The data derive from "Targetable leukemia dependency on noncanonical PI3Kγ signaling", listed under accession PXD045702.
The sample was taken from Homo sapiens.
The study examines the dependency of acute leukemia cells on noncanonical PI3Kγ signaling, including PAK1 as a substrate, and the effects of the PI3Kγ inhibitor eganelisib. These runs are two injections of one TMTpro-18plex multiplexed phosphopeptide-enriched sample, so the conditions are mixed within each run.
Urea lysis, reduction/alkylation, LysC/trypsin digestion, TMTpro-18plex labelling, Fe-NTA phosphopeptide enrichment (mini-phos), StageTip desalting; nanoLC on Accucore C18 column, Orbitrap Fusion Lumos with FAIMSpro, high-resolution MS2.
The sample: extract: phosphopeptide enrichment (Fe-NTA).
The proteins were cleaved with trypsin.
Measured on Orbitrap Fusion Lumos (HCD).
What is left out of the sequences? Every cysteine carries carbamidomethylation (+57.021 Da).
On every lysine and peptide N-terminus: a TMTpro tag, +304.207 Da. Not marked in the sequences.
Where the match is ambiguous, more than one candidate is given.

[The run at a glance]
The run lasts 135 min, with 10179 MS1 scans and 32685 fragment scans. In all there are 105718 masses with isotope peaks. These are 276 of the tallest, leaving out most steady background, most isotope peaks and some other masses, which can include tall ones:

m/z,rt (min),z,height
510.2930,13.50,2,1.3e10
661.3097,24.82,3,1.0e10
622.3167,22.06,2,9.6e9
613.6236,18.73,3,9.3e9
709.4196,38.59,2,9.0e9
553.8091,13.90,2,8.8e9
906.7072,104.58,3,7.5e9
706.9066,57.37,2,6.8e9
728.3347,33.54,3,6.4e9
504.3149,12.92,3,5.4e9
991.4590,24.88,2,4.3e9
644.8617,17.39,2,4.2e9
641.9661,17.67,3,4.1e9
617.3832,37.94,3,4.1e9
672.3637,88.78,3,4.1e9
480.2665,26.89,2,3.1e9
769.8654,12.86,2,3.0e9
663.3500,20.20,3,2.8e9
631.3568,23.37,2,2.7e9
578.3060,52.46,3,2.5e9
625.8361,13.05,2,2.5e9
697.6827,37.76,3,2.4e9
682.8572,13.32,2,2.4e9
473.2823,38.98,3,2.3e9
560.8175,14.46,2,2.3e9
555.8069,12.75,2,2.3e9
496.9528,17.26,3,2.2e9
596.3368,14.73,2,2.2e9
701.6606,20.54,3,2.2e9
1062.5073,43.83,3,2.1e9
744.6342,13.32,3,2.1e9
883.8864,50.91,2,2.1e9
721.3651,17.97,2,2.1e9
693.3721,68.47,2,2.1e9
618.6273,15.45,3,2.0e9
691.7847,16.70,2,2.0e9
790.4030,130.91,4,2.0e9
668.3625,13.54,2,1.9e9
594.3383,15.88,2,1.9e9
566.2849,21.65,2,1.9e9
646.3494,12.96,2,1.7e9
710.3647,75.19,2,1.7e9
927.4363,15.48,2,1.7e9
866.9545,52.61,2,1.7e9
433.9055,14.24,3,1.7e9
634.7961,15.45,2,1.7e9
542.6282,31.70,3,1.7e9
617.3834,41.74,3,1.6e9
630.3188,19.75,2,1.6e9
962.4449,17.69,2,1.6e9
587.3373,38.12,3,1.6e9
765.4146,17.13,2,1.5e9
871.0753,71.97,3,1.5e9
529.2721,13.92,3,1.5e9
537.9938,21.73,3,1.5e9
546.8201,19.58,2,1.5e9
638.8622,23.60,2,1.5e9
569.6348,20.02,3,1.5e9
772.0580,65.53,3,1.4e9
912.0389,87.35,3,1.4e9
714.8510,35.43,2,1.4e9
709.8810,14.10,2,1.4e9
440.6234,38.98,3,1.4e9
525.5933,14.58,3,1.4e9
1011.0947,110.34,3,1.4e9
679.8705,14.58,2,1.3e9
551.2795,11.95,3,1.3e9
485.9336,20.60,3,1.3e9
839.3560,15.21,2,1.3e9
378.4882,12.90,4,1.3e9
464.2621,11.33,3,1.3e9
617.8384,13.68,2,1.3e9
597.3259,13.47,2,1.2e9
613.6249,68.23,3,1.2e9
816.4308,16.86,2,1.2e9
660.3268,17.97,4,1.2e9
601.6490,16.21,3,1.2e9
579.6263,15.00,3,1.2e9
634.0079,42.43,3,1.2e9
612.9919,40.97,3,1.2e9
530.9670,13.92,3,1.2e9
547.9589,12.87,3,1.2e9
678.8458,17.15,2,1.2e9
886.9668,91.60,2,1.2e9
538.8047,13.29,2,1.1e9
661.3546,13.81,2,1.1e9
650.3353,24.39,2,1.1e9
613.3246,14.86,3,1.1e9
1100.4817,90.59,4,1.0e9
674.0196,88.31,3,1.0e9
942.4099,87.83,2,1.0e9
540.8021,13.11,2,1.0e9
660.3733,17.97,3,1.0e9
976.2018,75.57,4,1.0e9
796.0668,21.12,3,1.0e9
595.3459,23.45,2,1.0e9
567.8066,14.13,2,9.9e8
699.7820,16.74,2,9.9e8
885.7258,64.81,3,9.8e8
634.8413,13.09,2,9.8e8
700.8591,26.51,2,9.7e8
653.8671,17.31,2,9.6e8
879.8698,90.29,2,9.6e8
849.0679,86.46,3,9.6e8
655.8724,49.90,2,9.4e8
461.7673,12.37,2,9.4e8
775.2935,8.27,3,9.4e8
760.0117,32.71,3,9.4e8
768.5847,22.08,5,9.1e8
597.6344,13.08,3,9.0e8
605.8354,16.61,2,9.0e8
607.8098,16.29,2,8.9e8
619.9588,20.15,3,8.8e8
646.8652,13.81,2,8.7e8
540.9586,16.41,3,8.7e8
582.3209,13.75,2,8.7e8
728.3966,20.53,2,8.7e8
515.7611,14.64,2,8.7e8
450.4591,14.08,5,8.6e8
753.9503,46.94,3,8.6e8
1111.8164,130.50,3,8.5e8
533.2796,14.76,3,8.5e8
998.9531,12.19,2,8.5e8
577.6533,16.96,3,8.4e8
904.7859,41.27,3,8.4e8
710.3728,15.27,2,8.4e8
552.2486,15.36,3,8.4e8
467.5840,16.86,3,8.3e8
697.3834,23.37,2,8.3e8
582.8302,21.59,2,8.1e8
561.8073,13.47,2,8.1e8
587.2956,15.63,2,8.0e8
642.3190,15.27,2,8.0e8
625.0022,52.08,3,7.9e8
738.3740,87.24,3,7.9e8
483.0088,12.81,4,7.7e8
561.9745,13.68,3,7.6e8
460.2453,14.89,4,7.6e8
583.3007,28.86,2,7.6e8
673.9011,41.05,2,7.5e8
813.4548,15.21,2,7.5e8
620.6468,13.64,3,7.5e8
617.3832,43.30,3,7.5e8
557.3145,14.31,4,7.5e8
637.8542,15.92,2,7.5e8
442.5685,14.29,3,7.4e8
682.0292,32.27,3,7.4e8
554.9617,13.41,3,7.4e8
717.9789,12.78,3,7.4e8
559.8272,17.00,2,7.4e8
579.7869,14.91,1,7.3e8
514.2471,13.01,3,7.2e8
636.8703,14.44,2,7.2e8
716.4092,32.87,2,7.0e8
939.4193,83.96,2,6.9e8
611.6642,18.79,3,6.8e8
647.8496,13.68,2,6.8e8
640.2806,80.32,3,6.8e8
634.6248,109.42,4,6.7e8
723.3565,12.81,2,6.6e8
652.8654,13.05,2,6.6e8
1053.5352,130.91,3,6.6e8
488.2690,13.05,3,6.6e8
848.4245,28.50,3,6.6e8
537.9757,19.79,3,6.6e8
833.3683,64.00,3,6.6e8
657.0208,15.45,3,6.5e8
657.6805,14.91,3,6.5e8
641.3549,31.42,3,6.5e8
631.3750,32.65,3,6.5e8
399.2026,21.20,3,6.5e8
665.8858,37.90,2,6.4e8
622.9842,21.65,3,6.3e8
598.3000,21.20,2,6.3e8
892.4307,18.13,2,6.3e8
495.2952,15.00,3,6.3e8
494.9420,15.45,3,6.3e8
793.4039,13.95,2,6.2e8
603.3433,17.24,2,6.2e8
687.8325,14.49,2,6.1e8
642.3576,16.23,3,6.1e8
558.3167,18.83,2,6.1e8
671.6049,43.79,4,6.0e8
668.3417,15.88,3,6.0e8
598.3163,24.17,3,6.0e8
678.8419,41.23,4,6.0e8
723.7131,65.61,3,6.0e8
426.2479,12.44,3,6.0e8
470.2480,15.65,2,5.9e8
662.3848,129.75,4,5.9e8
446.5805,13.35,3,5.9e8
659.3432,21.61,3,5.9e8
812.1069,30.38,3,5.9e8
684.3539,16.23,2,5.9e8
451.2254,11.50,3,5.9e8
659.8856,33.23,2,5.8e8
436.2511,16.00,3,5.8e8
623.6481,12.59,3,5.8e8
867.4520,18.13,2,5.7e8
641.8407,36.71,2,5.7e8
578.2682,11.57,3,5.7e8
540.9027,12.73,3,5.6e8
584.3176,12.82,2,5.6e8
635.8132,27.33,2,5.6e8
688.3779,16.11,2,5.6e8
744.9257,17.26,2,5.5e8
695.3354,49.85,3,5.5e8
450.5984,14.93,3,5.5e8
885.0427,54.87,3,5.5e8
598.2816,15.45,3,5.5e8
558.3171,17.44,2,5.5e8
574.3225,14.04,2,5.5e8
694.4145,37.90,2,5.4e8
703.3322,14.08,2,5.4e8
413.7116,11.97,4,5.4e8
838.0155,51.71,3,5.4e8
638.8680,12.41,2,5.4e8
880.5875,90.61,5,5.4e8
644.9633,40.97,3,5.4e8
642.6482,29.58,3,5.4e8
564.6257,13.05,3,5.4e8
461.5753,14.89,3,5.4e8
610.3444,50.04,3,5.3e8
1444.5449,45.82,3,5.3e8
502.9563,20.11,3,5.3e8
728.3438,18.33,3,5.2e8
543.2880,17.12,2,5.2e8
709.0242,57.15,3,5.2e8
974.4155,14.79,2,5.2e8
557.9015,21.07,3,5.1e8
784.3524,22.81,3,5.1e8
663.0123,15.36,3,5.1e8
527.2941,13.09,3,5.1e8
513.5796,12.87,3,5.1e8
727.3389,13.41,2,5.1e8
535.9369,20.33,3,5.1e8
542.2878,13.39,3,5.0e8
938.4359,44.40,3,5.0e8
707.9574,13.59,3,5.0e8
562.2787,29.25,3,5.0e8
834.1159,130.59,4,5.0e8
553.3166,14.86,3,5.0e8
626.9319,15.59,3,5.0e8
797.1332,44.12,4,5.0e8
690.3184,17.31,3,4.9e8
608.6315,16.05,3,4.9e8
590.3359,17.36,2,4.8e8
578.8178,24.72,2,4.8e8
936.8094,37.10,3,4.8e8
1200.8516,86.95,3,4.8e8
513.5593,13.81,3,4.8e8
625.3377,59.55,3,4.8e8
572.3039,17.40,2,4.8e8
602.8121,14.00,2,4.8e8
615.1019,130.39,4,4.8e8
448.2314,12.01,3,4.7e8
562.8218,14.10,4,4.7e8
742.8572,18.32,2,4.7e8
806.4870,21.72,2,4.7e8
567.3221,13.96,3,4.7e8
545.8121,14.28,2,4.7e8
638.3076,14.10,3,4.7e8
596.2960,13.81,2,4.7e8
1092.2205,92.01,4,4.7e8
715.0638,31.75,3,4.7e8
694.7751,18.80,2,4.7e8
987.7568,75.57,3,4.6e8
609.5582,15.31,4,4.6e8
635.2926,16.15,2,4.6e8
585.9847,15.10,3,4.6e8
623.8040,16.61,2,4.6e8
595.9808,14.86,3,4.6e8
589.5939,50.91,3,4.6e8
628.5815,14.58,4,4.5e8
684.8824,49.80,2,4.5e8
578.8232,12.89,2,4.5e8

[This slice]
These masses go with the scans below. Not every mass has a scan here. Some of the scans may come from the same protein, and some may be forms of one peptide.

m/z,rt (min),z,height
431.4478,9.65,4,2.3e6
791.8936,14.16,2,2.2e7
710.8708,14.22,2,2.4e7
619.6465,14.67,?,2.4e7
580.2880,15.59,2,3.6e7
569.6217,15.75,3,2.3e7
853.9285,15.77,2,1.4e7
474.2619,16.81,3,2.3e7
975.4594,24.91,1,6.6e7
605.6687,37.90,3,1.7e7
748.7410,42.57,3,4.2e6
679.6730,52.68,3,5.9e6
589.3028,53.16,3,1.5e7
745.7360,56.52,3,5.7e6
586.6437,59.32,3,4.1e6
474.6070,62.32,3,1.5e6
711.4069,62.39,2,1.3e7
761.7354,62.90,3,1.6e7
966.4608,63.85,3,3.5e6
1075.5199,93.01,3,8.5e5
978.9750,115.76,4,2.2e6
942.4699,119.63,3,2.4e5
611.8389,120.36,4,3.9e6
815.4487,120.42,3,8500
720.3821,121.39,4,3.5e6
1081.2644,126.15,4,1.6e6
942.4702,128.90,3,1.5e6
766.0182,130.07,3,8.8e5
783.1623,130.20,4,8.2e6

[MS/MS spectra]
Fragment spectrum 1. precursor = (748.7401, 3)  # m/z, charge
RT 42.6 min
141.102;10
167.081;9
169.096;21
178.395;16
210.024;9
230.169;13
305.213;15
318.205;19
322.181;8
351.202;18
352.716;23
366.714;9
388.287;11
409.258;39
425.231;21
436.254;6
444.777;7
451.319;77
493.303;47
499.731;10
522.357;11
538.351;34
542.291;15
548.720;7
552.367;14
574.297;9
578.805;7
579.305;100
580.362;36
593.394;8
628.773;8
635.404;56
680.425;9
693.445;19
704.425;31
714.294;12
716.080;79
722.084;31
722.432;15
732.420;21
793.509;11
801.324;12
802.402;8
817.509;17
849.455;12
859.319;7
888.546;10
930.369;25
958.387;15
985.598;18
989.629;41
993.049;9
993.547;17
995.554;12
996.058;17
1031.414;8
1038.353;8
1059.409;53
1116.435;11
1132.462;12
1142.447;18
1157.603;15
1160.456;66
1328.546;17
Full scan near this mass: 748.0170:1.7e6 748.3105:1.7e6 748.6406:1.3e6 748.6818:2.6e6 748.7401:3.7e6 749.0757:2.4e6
Candidates: {"ICRDPQT[Phospho]PVLQTK": "99%"}
Protein: Targeting protein for Xklp2 (TPX2, Q9ULW0)
Explained peaks:
305.213 → whole tag
425.231 → b4(2+)
451.319 → y1
552.367 → y2
579.305 → b7-H3PO4(2+)
680.425 → y3
716.080 → precursor-H3PO4(3+)
793.509 → y4
849.455 → b4
989.629 → y6
1157.603 → b7-H3PO4

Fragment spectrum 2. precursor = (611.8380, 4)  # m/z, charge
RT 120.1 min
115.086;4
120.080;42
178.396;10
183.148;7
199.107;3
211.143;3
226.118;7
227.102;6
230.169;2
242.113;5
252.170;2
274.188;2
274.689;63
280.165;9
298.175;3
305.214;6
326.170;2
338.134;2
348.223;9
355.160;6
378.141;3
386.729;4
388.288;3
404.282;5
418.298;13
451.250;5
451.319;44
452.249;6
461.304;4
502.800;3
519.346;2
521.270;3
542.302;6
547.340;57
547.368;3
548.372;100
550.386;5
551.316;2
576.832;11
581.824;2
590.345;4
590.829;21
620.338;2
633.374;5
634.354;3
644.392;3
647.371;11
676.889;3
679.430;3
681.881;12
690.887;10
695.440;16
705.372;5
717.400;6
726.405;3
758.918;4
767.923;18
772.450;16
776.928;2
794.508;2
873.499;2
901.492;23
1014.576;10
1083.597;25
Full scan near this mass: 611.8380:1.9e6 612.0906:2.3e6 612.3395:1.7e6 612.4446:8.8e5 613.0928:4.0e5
Candidates: {"LEPQELS[Phospho]PLSATVFPK": "99%"}
Protein: Isoform 3 of GON-4-like protein (GON4L, Q3T8J9-3) (or a close relative)
Explained peaks:
120.080 → imm F
183.148 → internal-PL-CO
199.107 → internal-EP-CO
211.143 → internal-PL
226.118 → internal-PQ
227.102 → internal-EP
274.689 → y2(2+)
280.165 → internal-PLS-H2O
298.175 → internal-PLS
305.214 → whole tag
348.223 → y3(2+)
355.160 → internal-EPQ
378.141 → internal-LS[Phospho]P
418.298 → b1
451.319 → y1
519.346 → a2
547.340 → b2
548.372 → y2
644.392 → b3
695.440 → y3
772.450 → b4
794.508 → y4
873.499 → a5
901.492 → b5
1014.576 → b6
1083.597 → b7-H3PO4

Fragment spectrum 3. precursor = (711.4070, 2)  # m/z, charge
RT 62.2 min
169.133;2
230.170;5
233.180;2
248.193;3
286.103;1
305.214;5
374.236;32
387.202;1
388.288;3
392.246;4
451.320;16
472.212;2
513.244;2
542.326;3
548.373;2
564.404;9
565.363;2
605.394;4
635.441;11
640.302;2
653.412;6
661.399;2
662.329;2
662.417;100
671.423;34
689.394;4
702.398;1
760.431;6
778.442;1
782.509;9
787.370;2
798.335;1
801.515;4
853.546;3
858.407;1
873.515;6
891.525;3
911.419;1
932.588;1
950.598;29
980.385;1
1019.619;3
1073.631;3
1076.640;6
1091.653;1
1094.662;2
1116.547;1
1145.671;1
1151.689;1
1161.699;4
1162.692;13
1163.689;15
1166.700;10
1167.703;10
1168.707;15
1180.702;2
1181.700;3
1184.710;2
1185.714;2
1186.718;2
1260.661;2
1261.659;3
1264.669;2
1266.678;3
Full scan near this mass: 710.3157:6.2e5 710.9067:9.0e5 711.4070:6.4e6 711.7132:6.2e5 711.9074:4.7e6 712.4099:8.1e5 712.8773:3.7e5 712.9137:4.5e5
Candidates: {"S[Phospho]PAFALK": "99%"}
Protein: Targeting protein for Xklp2 (TPX2, Q9ULW0)
Explained peaks:
305.214 → whole tag
387.202 → internal-PAFA
451.320 → y1
472.212 → b1
542.326 → b3-H3PO4
564.404 → y2
635.441 → y3
640.302 → b3
662.417 → precursor-H3PO4(2+)
689.394 → b4-H3PO4
702.398 → precursor-H2O(2+)
760.431 → b5-H3PO4
782.509 → y4
787.370 → b4
853.546 → y5
858.407 → b5
873.515 → b6-H3PO4
950.598 → y6

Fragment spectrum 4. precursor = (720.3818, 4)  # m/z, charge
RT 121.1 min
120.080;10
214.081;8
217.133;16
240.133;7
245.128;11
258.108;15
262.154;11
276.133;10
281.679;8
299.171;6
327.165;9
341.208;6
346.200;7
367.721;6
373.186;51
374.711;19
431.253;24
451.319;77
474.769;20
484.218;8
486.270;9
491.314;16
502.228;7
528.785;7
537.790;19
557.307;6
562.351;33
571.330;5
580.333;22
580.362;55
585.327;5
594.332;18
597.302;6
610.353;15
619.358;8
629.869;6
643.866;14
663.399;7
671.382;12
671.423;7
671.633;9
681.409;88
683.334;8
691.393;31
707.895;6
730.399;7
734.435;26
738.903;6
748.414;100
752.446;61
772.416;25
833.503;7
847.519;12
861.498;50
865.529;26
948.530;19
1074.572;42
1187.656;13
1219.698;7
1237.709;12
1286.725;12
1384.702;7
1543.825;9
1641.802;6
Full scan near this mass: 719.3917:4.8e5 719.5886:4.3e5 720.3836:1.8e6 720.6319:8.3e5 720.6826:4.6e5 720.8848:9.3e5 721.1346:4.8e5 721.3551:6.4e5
Candidates: {"SVAEGLSGS[Phospho]LVQEPFQLATEK": "99%"}
Protein: Targeting protein for Xklp2 (TPX2, Q9ULW0)
Explained peaks:
120.080 → imm F
217.133 → internal-PF-CO
245.128 → internal-PF
258.108 → internal-QE
276.133 → internal-FQ
281.679 → y2-H2O(2+)
341.208 → y3(2+)
367.721 → y4-H2O(2+)
373.186 → internal-PFQ
451.319 → y1
486.270 → internal-PFQL
491.314 → b2
502.228 → internal-QEPF
557.307 → internal-PFQLA
562.351 → b3
580.362 → y2
610.353 → y8-H2O(2+)
619.358 → y8(2+)
663.399 → y3-H2O
681.409 → y3
691.393 → b4
730.399 → b5-H2O
734.435 → y4-H2O
738.903 → y10-H2O(2+)
748.414 → b5
752.446 → y4
833.503 → a6
847.519 → y5-H2O
861.498 → b6
865.529 → y5
948.530 → b7
1074.572 → b9-H3PO4
1187.656 → b10-H3PO4
1219.698 → y8-H2O
1237.709 → y8
1286.725 → b11-H3PO4
1384.702 → b11
1543.825 → b13-H3PO4
1641.802 → b13

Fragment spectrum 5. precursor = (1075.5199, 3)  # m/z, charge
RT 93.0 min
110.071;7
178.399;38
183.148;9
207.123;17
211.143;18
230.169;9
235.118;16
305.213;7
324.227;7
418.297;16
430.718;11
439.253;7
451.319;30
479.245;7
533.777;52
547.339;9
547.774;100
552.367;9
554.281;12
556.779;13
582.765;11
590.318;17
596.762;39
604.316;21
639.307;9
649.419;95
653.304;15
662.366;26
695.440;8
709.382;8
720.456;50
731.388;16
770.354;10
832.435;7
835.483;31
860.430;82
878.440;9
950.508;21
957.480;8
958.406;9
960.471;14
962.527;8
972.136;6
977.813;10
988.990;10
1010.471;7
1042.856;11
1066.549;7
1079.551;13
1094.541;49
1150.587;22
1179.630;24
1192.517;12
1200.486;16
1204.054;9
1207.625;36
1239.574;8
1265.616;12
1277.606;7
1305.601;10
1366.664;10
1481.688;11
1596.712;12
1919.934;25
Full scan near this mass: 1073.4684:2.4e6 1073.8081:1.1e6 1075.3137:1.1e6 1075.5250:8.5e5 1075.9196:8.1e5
Candidates: {"IEDS[Phospho]EPHIPLIDDTDAEDDAPTK": "99%"}
Protein: Plasma membrane calcium-transporting ATPase 1 (ATP2B1, P20020)
Explained peaks:
110.071 → imm H
183.148 → internal-IP-CO
207.123 → internal-PH-CO
211.143 → internal-IP
235.118 → internal-PH
305.213 → whole tag
324.227 → internal-IPL
418.297 → b1
439.253 → internal-PLID
451.319 → y1
547.339 → b2
547.774 → b7-H3PO4(2+)
552.367 → y2
554.281 → internal-PLIDD
596.762 → b7(2+)
604.316 → b8-H3PO4(2+)
649.419 → y3
653.304 → b8(2+)
662.366 → b3
709.382 → b10-H3PO4(2+)
720.456 → y4
731.388 → b4-H3PO4
835.483 → y5
860.430 → b5-H3PO4
950.508 → y6
957.480 → b6-H3PO4
958.406 → b5
960.471 → y15(2+)
988.990 → b15-H3PO4(2+)
1042.856 → precursor-H3PO4(3+)
1079.551 → y7
1094.541 → b7-H3PO4
1150.587 → y8
1192.517 → b7
1204.054 → b19-H3PO4(2+)
1207.625 → b8-H3PO4
1239.574 → b20-H3PO4(2+)
1265.616 → y9
1277.606 → a8
1305.601 → b8
1366.664 → y10
1481.688 → y11
1596.712 → y12
1919.934 → y15

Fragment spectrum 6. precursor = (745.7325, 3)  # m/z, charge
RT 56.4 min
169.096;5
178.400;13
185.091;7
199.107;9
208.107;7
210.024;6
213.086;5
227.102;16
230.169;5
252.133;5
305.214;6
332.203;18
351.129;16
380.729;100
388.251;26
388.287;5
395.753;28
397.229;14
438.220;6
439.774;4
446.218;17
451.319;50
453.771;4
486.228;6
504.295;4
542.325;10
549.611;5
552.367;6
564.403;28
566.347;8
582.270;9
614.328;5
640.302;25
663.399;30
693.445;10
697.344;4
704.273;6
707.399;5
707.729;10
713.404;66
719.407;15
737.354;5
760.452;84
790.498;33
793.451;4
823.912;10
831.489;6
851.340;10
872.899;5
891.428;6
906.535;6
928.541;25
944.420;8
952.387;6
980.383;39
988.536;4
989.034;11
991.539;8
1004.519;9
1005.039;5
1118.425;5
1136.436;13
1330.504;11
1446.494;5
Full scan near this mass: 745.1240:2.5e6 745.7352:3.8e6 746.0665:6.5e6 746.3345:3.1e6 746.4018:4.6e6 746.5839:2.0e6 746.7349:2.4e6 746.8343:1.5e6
Candidates: {"T[Phospho]PGPPGLTTTPAPPDK": "99%"}
Protein: Retinoic acid-induced protein 1 (RAI1, Q7Z5J4)
Explained peaks:
169.096 → internal-PA
185.091 → internal-PD-CO
199.107 → internal-TP
213.086 → internal-PD
252.133 → internal-PGP
305.214 → whole tag
332.203 → y3(2+)
380.729 → y4(2+)
451.319 → y1
486.228 → b1
542.325 → b3-H3PO4
566.347 → y2
640.302 → b3
663.399 → y3
737.354 → b4
760.452 → y4
793.451 → b6-H3PO4
831.489 → y5
891.428 → b6
906.535 → b7-H3PO4
928.541 → y6
1004.519 → b7

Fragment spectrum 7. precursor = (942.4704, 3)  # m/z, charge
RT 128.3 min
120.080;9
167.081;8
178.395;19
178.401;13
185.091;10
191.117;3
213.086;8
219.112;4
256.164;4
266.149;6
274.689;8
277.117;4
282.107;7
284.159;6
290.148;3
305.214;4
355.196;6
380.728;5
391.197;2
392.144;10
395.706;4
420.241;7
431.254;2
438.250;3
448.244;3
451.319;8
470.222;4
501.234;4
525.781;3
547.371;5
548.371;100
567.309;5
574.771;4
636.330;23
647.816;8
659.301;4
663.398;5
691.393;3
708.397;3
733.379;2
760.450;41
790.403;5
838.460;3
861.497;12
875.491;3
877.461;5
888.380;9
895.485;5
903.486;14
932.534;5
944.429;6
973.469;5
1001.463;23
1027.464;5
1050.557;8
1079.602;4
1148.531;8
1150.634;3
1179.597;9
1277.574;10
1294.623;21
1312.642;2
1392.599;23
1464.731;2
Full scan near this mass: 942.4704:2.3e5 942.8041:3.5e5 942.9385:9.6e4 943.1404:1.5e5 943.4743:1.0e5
Candidates: {"DFS[Phospho]PGLFEDPSVAFATPDPK": "99%"}
Protein: Retinoic acid-induced protein 1 (RAI1, Q7Z5J4)
Explained peaks:
120.080 → imm F
167.081 → internal-PS-H2O
185.091 → internal-PS
191.117 → internal-AF-CO
213.086 → internal-DP
219.112 → internal-AF
266.149 → internal-PSV-H2O
274.689 → y2(2+)
277.117 → internal-FE
284.159 → internal-PSV
290.148 → internal-AFA
305.214 → whole tag
355.196 → internal-PSVA
380.728 → y4(2+)
391.197 → internal-AFAT
392.144 → internal-FED
420.241 → b1
431.254 → y5(2+)
451.319 → y1
548.371 → y2
567.309 → b2
636.330 → b3-H3PO4
659.301 → internal-PGLFED
663.398 → y3
708.397 → y11-H2O(2+)
733.379 → b4-H3PO4
760.450 → y4
790.403 → b5-H3PO4
861.497 → y5
888.380 → b5
903.486 → b6-H3PO4
932.534 → y6
973.469 → a6
1001.463 → b6
1050.557 → b7-H3PO4
1079.602 → y7
1148.531 → b7
1150.634 → y8
1179.597 → b8-H3PO4
1277.574 → b8
1294.623 → b9-H3PO4
1392.599 → b9

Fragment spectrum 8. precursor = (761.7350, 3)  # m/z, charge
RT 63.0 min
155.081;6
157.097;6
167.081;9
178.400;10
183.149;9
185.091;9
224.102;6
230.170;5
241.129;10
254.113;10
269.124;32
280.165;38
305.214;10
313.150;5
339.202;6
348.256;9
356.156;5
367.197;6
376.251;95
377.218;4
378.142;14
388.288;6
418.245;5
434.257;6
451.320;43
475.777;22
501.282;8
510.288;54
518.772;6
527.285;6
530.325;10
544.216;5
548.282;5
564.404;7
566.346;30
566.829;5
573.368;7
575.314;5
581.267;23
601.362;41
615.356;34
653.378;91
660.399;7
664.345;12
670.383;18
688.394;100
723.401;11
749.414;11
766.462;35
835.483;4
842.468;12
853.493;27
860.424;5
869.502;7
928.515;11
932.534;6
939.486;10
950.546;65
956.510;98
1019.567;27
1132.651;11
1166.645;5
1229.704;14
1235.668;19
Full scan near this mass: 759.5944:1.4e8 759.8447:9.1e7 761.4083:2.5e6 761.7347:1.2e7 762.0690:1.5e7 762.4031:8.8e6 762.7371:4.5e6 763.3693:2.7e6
Candidates: {"APGASPGNPLS[Phospho]PSLSDK": "99%"}
Protein: Retinoic acid-induced protein 1 (RAI1, Q7Z5J4)
Explained peaks:
155.081 → internal-PG
157.097 → internal-SP-CO
167.081 → internal-SP-H2O
185.091 → internal-SP
269.124 → internal-PGN
305.214 → whole tag
313.150 → internal-PGAS
348.256 → a1
356.156 → internal-SPGN
376.251 → b1
378.142 → internal-PLS[Phospho]
418.245 → y5-H2O(2+)
451.320 → y1
475.777 → y6(2+)
510.288 → y7-H3PO4(2+)
530.325 → b3
566.346 → y2
566.829 → y8-H3PO4(2+)
573.368 → a4
601.362 → b4
615.356 → y9-H3PO4(2+)
653.378 → y3
660.399 → a5
664.345 → y9(2+)
670.383 → b5-H2O
688.394 → b5
749.414 → y12-H3PO4(2+)
766.462 → y4
835.483 → y5-H2O
842.468 → b7
853.493 → y5
928.515 → a8
932.534 → y6-H2O
939.486 → b8-NH3
950.546 → y6
956.510 → b8
1019.567 → y7-H3PO4
1132.651 → y8-H3PO4
1166.645 → b10
1229.704 → y9-H3PO4
1235.668 → b11-H3PO4

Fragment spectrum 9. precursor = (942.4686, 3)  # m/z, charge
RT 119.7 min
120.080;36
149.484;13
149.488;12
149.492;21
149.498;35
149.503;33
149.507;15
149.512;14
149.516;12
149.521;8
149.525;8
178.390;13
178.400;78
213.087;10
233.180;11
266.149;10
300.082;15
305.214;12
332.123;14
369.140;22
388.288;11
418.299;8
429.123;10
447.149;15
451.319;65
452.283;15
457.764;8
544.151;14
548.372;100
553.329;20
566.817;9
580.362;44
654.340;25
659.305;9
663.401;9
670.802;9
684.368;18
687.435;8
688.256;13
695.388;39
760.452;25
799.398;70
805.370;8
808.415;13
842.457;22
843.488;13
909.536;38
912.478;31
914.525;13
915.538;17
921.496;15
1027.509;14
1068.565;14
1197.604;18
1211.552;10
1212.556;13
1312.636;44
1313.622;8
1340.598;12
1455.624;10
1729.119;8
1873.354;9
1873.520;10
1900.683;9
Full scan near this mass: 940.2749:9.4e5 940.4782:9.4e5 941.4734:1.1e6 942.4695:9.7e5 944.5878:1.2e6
The same precursor as scan 7, but 9 min earlier. A modification may sit on another residue here, which would move the fragments between the two sites. Shared peaks include scan 7's y1, y2, y3 and y4.
Candidates: {"DFSPGLFEDPSVAFAT[Phospho]PDPK": "99%"}
Protein: Retinoic acid-induced protein 1 (RAI1, Q7Z5J4)
Explained peaks:
120.080 → imm F
305.214 → whole tag
451.319 → y1
457.764 → y6-H3PO4(2+)
548.372 → y2
566.817 → y8-H3PO4(2+)
654.340 → b3
659.305 → internal-PGLFED
663.401 → y3
760.452 → y4
808.415 → b5
843.488 → y5-H3PO4
914.525 → y6-H3PO4
921.496 → b6
1068.565 → b7
1197.604 → b8
1312.636 → b9

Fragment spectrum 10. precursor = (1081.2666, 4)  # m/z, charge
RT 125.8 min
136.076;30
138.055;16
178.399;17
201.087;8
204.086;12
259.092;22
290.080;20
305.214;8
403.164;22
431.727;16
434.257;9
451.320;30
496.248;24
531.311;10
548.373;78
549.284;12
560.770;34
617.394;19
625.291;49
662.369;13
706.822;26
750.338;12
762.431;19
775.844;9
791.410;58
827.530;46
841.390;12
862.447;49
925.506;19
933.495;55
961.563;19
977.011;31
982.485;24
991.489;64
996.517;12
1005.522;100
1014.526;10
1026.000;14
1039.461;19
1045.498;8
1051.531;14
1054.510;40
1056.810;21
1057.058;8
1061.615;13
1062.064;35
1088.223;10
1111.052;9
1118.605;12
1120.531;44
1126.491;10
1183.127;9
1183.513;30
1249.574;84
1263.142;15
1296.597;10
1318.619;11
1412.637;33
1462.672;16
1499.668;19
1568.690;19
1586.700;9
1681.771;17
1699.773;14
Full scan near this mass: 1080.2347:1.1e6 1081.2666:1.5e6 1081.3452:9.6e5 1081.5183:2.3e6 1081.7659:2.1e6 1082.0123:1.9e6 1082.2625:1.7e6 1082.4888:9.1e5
Candidates: {"EDLEAEEEYSSLCELLGSPEQRPGMQDPLS[Phospho]PK": "99%"}
Protein: Retinoic acid-induced protein 1 (RAI1, Q7Z5J4)
Explained peaks:
136.076 → imm Y
201.087 → internal-EA
259.092 → internal-EE
290.080 → internal-CE
305.214 → whole tag
403.164 → internal-LCE
434.257 → b1
451.320 → y1
548.373 → y2
549.284 → b2
617.394 → y3-H3PO4
662.369 → b3
791.410 → b4
827.530 → y5-H3PO4
862.447 → b5
925.506 → y5
933.495 → y14-H3PO4(2+)
977.011 → y15-H3PO4(2+)
982.485 → y14(2+)
991.489 → b6
1005.522 → y16-H3PO4(2+)
1026.000 → y15(2+)
1045.498 → y16-H2O(2+)
1054.510 → y16(2+)
1062.064 → y17-H3PO4(2+)
1111.052 → y17(2+)
1118.605 → y18-H3PO4(2+)
1120.531 → b7
1183.127 → y19-H3PO4(2+)
1249.574 → b8
1263.142 → y20-H3PO4(2+)
1412.637 → b9
1499.668 → b10
1568.690 → b11-H2O
1586.700 → b11
1681.771 → b12-H2O
1699.773 → b12

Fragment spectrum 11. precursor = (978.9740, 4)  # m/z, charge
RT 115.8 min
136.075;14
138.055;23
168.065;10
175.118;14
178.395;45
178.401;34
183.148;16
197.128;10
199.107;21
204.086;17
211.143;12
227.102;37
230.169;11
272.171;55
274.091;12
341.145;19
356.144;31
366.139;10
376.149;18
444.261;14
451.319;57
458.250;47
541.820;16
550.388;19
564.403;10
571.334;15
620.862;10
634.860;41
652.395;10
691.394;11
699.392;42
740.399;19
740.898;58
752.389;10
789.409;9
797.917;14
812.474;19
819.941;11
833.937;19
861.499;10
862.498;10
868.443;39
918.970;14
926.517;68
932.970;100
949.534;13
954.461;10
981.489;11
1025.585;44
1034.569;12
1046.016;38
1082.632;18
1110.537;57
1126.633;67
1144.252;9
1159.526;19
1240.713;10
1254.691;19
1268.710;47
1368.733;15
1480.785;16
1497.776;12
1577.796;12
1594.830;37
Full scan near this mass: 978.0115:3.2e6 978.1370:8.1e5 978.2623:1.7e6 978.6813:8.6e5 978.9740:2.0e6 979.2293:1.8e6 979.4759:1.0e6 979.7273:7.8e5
Candidates: unknown

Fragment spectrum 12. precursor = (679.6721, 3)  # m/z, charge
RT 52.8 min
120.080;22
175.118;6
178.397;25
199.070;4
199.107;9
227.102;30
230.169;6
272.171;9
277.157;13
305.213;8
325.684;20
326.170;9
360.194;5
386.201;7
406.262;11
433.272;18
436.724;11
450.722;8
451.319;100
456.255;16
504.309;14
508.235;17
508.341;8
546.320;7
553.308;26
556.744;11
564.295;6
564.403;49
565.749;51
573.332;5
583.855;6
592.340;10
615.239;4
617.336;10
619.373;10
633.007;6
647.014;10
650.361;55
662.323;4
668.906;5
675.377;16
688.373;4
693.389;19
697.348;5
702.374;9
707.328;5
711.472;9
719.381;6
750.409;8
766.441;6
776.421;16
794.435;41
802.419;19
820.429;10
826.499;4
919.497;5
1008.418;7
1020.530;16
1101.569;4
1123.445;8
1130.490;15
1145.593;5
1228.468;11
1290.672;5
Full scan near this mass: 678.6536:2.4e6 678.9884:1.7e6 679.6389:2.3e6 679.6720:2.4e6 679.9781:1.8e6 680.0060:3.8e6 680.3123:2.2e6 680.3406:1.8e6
Candidates: {"TWTTPEVTS[Phospho]PPPSPR": "98%"}
Protein: Rab9 effector protein with kelch motifs (RABEPK, Q7Z6M1)
Explained peaks:
175.118 → y1
272.171 → y2
277.157 → y5(2+)
305.213 → whole tag
325.684 → y6(2+)
326.170 → internal-PEV
360.194 → y7-H3PO4(2+)
406.262 → b1
456.255 → y4
553.308 → y5
592.340 → b2
647.014 → precursor-H3PO4(3+)
650.361 → y6
675.377 → b3-H2O
693.389 → b3
719.381 → y7-H3PO4
766.441 → a4
776.421 → b4-H2O
794.435 → b4
820.429 → y8-H3PO4
919.497 → y9-H3PO4
1020.530 → b6
1145.593 → y11-H3PO4

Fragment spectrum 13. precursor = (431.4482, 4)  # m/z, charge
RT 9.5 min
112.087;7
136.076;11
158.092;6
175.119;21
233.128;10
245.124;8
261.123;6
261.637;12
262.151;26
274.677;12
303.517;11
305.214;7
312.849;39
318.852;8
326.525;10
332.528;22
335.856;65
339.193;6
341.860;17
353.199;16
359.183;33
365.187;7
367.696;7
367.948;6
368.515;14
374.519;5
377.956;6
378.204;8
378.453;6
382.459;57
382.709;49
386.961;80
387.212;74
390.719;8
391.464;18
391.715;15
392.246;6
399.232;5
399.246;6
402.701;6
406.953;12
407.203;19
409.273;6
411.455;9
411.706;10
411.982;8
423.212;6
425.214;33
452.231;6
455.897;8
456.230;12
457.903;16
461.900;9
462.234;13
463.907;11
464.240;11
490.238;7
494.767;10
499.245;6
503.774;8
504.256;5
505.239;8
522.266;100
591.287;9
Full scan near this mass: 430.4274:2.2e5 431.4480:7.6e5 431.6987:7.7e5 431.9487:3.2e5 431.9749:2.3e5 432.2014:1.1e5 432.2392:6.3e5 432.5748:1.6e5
Candidates: {"SRYS[Phospho]RS[Phospho]PYSR": "60%", "S[Phospho]RYSRS[Phospho]PYSR": "25%", "SRY[Phospho]SRS[Phospho]PYSR": "15%"}
Too few site-determining ions to place the modification firmly.
Protein: Serine/arginine-rich splicing factor 8 (SRSF8, Q9BRL6)
Explained peaks (first sequence):
112.087 → imm R-NH3
136.076 → imm Y
158.092 → y1-NH3
175.119 → y1
245.124 → y2-NH3
261.637 → y4(2+)
262.151 → y2
274.677 → b2(2+)
305.214 → whole tag
390.719 → b4-H3PO4(2+)
392.246 → b1
406.953 → precursor-H3PO4(4+)
407.203 → y3-H2O
425.214 → y3
504.256 → y4-H2O
505.239 → y4-NH3
522.266 → y4
591.287 → y5-H3PO4

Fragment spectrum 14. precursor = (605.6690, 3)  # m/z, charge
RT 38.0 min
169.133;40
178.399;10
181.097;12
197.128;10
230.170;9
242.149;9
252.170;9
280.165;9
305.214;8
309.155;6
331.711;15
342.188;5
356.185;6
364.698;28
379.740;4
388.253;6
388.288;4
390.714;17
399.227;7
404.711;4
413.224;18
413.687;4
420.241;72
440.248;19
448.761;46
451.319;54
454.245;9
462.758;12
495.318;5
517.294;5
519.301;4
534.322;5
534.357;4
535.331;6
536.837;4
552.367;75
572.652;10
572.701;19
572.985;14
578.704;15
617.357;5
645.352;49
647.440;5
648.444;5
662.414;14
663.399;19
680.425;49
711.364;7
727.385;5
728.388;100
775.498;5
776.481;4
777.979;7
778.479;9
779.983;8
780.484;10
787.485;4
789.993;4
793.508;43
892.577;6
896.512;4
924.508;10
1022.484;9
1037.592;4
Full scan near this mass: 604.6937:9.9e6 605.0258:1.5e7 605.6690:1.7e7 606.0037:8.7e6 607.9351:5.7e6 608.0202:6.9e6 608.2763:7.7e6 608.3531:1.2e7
Compared with scan 1, the neutral mass is about 429.21 Da lighter. The peaks in common include scan 1's y1, y2, y3 and y4. Moved by the same mass: scan 1's b4 to 420.241 (b1 here).
Candidates: {"DPQT[Phospho]PVLQTK": "99%"}
Protein: Targeting protein for Xklp2 (TPX2, Q9ULW0)
Explained peaks:
169.133 → internal-PV-CO
197.128 → internal-PV
242.149 → internal-LQ
305.214 → whole tag
331.711 → y3-H2O(2+)
388.253 → y4-H2O(2+)
420.241 → b1
451.319 → y1
495.318 → y6(2+)
517.294 → b2
534.357 → y2-H2O
536.837 → y7-H3PO4(2+)
552.367 → y2
617.357 → a3
645.352 → b3
662.414 → y3-H2O
663.399 → y3-NH3
680.425 → y3
728.388 → b4-H3PO4
775.498 → y4-H2O
776.481 → y4-NH3
793.508 → y4
892.577 → y5
924.508 → b6-H3PO4
1022.484 → b6
1037.592 → b7-H3PO4

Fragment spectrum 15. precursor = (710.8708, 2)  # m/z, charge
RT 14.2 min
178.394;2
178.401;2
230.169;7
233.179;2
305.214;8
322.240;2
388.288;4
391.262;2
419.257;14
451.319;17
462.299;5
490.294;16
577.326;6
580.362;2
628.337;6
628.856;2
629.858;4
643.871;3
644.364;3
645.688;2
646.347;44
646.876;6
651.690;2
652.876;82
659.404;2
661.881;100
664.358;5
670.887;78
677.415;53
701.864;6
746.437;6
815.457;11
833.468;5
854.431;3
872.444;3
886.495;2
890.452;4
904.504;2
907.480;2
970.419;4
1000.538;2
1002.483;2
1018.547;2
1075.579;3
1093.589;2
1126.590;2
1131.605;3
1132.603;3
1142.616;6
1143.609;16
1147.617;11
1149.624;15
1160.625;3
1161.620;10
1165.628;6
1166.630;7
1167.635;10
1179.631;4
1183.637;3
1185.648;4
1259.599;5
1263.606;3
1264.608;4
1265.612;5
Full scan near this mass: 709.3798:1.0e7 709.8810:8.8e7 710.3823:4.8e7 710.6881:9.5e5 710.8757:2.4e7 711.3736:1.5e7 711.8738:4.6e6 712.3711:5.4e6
Candidates: {"NASS[Phospho]PEK": "99%"}
Protein: Targeting protein for Xklp2 (TPX2, Q9ULW0)
Explained peaks:
305.214 → whole tag
391.262 → a1
419.257 → b1
451.319 → y1
462.299 → a2
490.294 → b2
577.326 → b3
580.362 → y2
646.347 → b4-H3PO4
659.404 → y3-H2O
661.881 → precursor-H3PO4(2+)
677.415 → y3
701.864 → precursor-H2O(2+)
746.437 → y4-H3PO4
833.468 → y5-H3PO4
872.444 → b6-H3PO4
904.504 → y6-H3PO4
970.419 → b6
1002.483 → y6

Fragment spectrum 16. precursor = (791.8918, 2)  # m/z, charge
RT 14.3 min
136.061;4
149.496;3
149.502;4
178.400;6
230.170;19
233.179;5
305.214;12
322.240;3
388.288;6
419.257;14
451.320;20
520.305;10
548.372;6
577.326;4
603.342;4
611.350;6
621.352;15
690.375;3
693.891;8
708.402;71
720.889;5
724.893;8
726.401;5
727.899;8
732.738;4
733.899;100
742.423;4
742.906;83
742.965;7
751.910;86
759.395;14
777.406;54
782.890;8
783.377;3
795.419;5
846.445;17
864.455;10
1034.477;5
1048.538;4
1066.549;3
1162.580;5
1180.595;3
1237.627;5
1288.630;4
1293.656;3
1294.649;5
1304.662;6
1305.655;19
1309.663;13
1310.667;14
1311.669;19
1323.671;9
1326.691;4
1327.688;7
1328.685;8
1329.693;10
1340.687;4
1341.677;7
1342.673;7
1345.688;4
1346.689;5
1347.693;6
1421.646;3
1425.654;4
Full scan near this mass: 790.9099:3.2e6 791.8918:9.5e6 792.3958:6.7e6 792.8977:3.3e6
Candidates: {"NTTSS[Phospho]PCK": "85%", "NTTS[Phospho]SPCK": "15%"}
Too few site-determining ions to place the modification firmly.
Protein: Retinoic acid-induced protein 1 (RAI1, Q7Z5J4)
Explained peaks (first sequence):
305.214 → whole tag
419.257 → b1
451.320 → y1
520.305 → b2
603.342 → b3-H2O
611.350 → y2
621.352 → b3
690.375 → b4-H2O
708.402 → y3
742.906 → precursor-H3PO4(2+)
777.406 → b5-H3PO4
782.890 → precursor-H2O(2+)
783.377 → precursor-NH3(2+)
864.455 → y5-H3PO4
1066.549 → y7-H3PO4

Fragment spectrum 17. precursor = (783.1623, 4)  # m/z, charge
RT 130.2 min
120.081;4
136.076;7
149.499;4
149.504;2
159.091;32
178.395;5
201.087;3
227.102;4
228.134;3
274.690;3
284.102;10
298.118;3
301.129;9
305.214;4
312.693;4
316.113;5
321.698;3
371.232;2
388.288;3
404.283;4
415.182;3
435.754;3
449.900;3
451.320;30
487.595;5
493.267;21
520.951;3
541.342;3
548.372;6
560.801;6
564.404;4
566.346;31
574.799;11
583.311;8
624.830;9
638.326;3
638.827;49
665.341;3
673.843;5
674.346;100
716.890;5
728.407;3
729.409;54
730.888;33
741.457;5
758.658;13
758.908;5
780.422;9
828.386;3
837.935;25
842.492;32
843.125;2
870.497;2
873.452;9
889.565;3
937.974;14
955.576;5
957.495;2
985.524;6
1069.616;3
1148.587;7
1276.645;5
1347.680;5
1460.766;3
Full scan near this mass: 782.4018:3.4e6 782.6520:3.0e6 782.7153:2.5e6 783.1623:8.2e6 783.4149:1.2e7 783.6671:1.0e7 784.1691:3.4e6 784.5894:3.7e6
Candidates: {"VHTVEDYQAIVDAEWNILYDK": "99%"}
Protein: T-complex protein 1 subunit eta (CCT7, Q99832)
Explained peaks:
136.076 → imm Y
159.091 → imm W
201.087 → internal-AE
228.134 → internal-NI
301.129 → internal-WN
305.214 → whole tag
312.693 → b3-H2O(2+)
316.113 → internal-DAE
321.698 → b3(2+)
371.232 → b4(2+)
404.283 → b1
415.182 → internal-VDAE
435.754 → b5(2+)
451.320 → y1
493.267 → b6(2+)
541.342 → b2
566.346 → y2
574.799 → b7(2+)
638.827 → b8(2+)
665.341 → b9-H2O(2+)
674.346 → b9(2+)
729.409 → y3
730.888 → b10(2+)
741.457 → b4
780.422 → b11(2+)
837.935 → b12(2+)
842.492 → y4
870.497 → b5
873.452 → b13(2+)
937.974 → b14(2+)
955.576 → y5
985.524 → b6
1069.616 → y6
1148.587 → b7
1276.645 → b8
1347.680 → b9
1460.766 → b10

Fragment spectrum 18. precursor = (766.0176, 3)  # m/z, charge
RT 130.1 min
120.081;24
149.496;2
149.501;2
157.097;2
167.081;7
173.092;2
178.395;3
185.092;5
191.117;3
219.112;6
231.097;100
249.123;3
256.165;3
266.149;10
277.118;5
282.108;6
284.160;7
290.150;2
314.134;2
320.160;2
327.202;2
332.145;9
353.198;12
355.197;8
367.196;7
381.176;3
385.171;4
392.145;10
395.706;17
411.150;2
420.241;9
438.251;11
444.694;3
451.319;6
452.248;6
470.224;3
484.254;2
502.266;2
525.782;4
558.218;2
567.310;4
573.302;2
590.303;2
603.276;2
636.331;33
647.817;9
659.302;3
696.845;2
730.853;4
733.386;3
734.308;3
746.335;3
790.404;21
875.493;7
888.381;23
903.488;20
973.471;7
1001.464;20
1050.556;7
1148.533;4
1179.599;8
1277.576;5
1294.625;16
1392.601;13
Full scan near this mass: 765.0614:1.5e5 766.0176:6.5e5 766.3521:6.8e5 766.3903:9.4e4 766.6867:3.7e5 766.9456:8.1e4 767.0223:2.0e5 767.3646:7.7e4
Compared with scan 7, the neutral mass is about 529.36 Da lighter. Shared peaks include that scan's b1, b2, b5, b6, b7, b8 and b9. Moved by the same mass: scan 7's y4 to 231.097 (y2 here), y5 to 332.145 (y3 here).
Candidates: {"DFS[Phospho]PGLFEDPSVAFATPD": "99%"}
Protein: Retinoic acid-induced protein 1 (RAI1, Q7Z5J4)
Explained peaks:
120.081 → imm F
157.097 → internal-PS-CO
167.081 → internal-PS-H2O
173.092 → internal-AT
185.092 → internal-PS
191.117 → internal-AF-CO
219.112 → internal-AF
231.097 → y2
249.123 → internal-FE-CO
266.149 → internal-PSV-H2O
277.118 → internal-FE
284.160 → internal-PSV
290.150 → internal-AFA
314.134 → y3-H2O
320.160 → internal-FAT
332.145 → y3
355.197 → internal-PSVA
385.171 → y4-H2O
392.145 → internal-FED
420.241 → b1
502.266 → internal-PSVAF
567.310 → b2
573.302 → internal-PSVAFA
603.276 → y6-H2O
636.331 → b3-H3PO4
659.302 → internal-PGLFED
733.386 → b4-H3PO4
734.308 → b3
790.404 → b5-H3PO4
888.381 → b5
903.488 → b6-H3PO4
973.471 → a6
1001.464 → b6
1050.556 → b7-H3PO4
1148.533 → b7
1179.599 → b8-H3PO4
1277.576 → b8
1294.625 → b9-H3PO4
1392.601 → b9

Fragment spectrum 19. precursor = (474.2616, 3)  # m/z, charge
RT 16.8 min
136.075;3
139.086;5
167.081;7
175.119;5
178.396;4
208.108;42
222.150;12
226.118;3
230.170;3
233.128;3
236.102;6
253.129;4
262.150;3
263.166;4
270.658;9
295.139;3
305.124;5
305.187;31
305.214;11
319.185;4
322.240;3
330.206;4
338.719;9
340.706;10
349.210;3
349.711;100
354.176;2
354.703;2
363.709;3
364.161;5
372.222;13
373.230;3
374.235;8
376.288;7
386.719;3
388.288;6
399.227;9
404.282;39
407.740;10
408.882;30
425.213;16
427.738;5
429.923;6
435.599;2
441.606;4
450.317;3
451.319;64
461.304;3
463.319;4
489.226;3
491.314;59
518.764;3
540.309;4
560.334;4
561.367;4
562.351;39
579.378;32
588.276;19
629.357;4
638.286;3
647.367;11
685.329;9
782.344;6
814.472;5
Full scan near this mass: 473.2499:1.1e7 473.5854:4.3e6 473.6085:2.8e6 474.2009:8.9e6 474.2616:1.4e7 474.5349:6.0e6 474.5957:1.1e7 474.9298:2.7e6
Candidates: {"VSSS[Phospho]PQK": "95%"}
Protein: Retinoic acid-induced protein 1 (RAI1, Q7Z5J4)
Explained peaks:
305.214 → whole tag
330.206 → y3-NH3(2+)
338.719 → y3(2+)
373.230 → y4-H3PO4(2+)
376.288 → a1
404.282 → b1
441.606 → precursor-H3PO4(3+)
451.319 → y1
463.319 → a2
491.314 → b2
560.334 → b3-H2O
561.367 → y2-H2O
562.351 → y2-NH3
579.378 → y2
647.367 → b4-H3PO4

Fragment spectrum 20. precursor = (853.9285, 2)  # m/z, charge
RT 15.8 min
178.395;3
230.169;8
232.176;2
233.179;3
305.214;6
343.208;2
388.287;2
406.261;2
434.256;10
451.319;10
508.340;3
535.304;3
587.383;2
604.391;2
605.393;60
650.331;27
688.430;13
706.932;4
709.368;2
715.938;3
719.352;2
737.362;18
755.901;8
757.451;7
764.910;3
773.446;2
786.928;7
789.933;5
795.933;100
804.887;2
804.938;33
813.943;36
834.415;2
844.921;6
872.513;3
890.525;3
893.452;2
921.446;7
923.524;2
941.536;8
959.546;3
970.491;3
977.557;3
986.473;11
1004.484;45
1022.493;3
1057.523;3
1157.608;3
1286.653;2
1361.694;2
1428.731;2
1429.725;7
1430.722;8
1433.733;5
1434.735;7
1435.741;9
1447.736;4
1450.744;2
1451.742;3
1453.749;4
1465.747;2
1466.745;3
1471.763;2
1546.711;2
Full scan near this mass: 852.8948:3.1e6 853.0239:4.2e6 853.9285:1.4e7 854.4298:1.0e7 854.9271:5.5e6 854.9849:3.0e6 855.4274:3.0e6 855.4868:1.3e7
Candidates: {"ETDSPST[Phospho]PGK": "99%"}
Protein: Retinoic acid-induced protein 1 (RAI1, Q7Z5J4)
Explained peaks:
305.214 → whole tag
406.261 → a1
434.256 → b1
451.319 → y1
508.340 → y2
535.304 → b2
587.383 → y3-H2O
605.393 → y3
650.331 → b3
688.430 → y4-H3PO4
709.368 → a4
719.352 → b4-H2O
737.362 → b4
804.938 → precursor-H3PO4(2+)
834.415 → b5
844.921 → precursor-H2O(2+)
872.513 → y6-H3PO4
893.452 → a6
921.446 → b6
959.546 → y7-H3PO4
970.491 → y6
1004.484 → b7-H3PO4
1057.523 → y7

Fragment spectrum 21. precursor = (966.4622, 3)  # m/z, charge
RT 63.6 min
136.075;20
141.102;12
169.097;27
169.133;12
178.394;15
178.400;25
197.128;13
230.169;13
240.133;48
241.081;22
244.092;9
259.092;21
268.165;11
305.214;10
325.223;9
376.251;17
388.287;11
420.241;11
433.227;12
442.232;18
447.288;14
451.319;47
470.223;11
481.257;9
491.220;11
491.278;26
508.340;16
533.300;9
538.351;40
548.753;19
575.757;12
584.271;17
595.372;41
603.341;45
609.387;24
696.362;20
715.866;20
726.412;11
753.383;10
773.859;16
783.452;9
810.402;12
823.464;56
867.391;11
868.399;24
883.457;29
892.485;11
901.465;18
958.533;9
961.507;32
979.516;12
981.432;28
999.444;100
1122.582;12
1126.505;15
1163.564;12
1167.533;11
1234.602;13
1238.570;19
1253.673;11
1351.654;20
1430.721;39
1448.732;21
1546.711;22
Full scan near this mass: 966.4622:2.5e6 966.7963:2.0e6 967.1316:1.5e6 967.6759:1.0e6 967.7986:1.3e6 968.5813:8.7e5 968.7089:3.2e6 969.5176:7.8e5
Candidates: {"AASS[Phospho]PSNPAALPVASDSS[Phospho]PMGSK": "80%", "AAS[Phospho]SPSNPAALPVASDSS[Phospho]PMGSK": "10%", "AASS[Phospho]PSNPAALPVASDS[Phospho]SPMGSK": "5%"}
Too few site-determining ions to place the modification firmly.
Protein: Retinoic acid-induced protein 1 (RAI1, Q7Z5J4)
Explained peaks (first sequence):
141.102 → internal-PA-CO
169.097 → internal-PA
169.133 → internal-PV-CO
197.128 → internal-PV
240.133 → internal-PAA
268.165 → internal-PVA
305.214 → whole tag
376.251 → b1
447.288 → b2
451.319 → y1
470.223 → internal-PVASD
538.351 → y2
595.372 → y3
603.341 → b4-H3PO4
726.412 → y4
773.859 → y12(2+)
823.464 → y5
867.391 → b6-H2O
892.485 → y6-H3PO4
901.465 → b7-H3PO4
979.516 → y7-H3PO4
981.432 → b7-H2O
999.444 → b7
1167.533 → b9
1238.570 → b10
1253.673 → b11-H3PO4
1351.654 → b11
1546.711 → y12

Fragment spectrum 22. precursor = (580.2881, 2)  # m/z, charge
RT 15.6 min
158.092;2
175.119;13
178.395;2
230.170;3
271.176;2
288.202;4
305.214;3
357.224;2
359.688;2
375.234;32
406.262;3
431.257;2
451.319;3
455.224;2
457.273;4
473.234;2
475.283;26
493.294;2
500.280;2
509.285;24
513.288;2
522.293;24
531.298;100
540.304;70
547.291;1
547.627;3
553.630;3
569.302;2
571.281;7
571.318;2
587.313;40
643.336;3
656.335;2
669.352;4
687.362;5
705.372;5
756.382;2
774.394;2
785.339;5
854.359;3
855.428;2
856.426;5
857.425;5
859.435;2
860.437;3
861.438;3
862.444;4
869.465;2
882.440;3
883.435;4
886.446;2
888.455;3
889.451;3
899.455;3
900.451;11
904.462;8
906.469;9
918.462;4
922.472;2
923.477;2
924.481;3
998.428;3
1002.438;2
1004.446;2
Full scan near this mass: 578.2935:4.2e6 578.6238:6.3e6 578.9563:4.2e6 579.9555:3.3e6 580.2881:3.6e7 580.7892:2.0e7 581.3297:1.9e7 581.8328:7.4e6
Candidates: {"TS[Phospho]PDSLR": "99%"}
Protein: Serine/arginine-rich splicing factor 8 (SRSF8, Q9BRL6) (or a close relative)
Explained peaks:
158.092 → y1-NH3
175.119 → y1
271.176 → y2-NH3
288.202 → y2
305.214 → whole tag
357.224 → y3-H2O
375.234 → y3
406.262 → b1
473.234 → y4-NH3
475.283 → b2-H3PO4
531.298 → precursor-H3PO4(2+)
569.302 → y5-H2O
571.281 → precursor-H2O(2+)
587.313 → y5
656.335 → y6-H3PO4
687.362 → b4-H3PO4
774.394 → b5-H3PO4
785.339 → b4
854.359 → b5-H2O

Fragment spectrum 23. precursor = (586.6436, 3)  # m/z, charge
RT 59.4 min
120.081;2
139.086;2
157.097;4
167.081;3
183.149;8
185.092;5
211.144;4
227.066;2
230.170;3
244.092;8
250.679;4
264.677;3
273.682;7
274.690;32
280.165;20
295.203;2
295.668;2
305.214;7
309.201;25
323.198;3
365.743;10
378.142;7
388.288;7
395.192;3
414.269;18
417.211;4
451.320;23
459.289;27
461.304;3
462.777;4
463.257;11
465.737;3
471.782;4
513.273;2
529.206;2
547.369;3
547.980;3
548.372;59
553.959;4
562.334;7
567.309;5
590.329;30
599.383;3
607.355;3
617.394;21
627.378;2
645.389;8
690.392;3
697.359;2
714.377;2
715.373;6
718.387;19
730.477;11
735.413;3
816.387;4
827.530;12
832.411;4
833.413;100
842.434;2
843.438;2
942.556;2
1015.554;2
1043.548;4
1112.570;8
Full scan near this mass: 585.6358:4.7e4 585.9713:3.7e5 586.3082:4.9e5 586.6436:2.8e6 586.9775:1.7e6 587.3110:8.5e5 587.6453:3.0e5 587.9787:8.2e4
Candidates: {"PGMQDPLS[Phospho]PK": "99%"}
Protein: Retinoic acid-induced protein 1 (RAI1, Q7Z5J4)
Explained peaks:
183.149 → internal-PL-CO
211.144 → internal-PL
244.092 → internal-QD
274.690 → y2(2+)
305.214 → whole tag
309.201 → y3-H3PO4(2+)
365.743 → y4-H3PO4(2+)
378.142 → internal-PLS[Phospho]
414.269 → y5-H3PO4(2+)
451.320 → y1
459.289 → b2
463.257 → y5(2+)
471.782 → y6-H3PO4(2+)
548.372 → y2
562.334 → a3
590.329 → b3
617.394 → y3-H3PO4
690.392 → a4
697.359 → y3-H2O
715.373 → y3
718.387 → b4
730.477 → y4-H3PO4
816.387 → b5-NH3
827.530 → y5-H3PO4
833.413 → b5
942.556 → y6-H3PO4
1015.554 → a7
1043.548 → b7
1112.570 → b8-H3PO4

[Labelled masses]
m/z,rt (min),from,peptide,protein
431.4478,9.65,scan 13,SRYS[Phospho]RS[Phospho]PYSR (site uncertain),SRSF8
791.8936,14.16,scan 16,NTTSS[Phospho]PCK (site uncertain),RAI1
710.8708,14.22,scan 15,NASS[Phospho]PEK,TPX2
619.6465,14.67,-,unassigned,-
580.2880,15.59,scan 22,TS[Phospho]PDSLR,SRSF8 (or a close relative)
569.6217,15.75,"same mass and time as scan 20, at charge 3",ETDSPST[Phospho]PGK,RAI1
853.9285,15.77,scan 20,ETDSPST[Phospho]PGK,RAI1
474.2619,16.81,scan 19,VSSS[Phospho]PQK,RAI1
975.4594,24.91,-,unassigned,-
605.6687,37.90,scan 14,DPQT[Phospho]PVLQTK,TPX2
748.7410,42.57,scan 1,ICRDPQT[Phospho]PVLQTK,TPX2
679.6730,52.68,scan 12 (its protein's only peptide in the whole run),TWTTPEVTS[Phospho]PPPSPR,RABEPK (rests on one peptide)
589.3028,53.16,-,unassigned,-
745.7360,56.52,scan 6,T[Phospho]PGPPGLTTTPAPPDK,RAI1
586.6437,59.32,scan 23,PGMQDPLS[Phospho]PK,RAI1
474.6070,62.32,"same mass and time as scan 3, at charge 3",S[Phospho]PAFALK,TPX2
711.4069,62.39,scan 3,S[Phospho]PAFALK,TPX2
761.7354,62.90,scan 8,APGASPGNPLS[Phospho]PSLSDK,RAI1
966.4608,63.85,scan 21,AASS[Phospho]PSNPAALPVASDSS[Phospho]PMGSK (site uncertain),RAI1
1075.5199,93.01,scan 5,IEDS[Phospho]EPHIPLIDDTDAEDDAPTK,ATP2B1
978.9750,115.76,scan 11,unassigned,-
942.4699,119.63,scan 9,DFSPGLFEDPSVAFAT[Phospho]PDPK,RAI1
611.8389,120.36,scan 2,LEPQELS[Phospho]PLSATVFPK,GON4L (or a close relative)
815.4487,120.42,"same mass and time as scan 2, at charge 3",LEPQELS[Phospho]PLSATVFPK,GON4L (or a close relative)
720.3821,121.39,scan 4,SVAEGLSGS[Phospho]LVQEPFQLATEK,TPX2
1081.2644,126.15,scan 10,EDLEAEEEYSSLCELLGSPEQRPGMQDPLS[Phospho]PK,RAI1
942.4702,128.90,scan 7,DFS[Phospho]PGLFEDPSVAFATPDPK,RAI1
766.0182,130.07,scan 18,DFS[Phospho]PGLFEDPSVAFATPD,RAI1
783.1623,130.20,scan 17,VHTVEDYQAIVDAEWNILYDK,CCT7

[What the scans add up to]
- Scans 1, 3, 4, 14 and 15: 5 peptides of Targeting protein for Xklp2 (TPX2, Q9ULW0). These scans cover residues 183-189, 363-375, 486-492 and 646-666 of its 747 residues.
- Scans 6, 7, 8, 9, 10, 16, 18, 19, 20, 21 and 23: 10 peptides of Retinoic acid-induced protein 1 (RAI1, Q7Z5J4). These scans cover residues 681-700, 863-894, 1068-1083, 1105-1127, 1130-1139, 1189-1195, 1348-1364 and 1547-1554 of its 1906 residues.
- Scans 13 and 22: 2 peptides of Serine/arginine-rich splicing factor 8 (SRSF8, Q9BRL6). These scans cover residues 25-31 and 153-162 of its 282 residues. 1 of the peptides could also come from a close relative.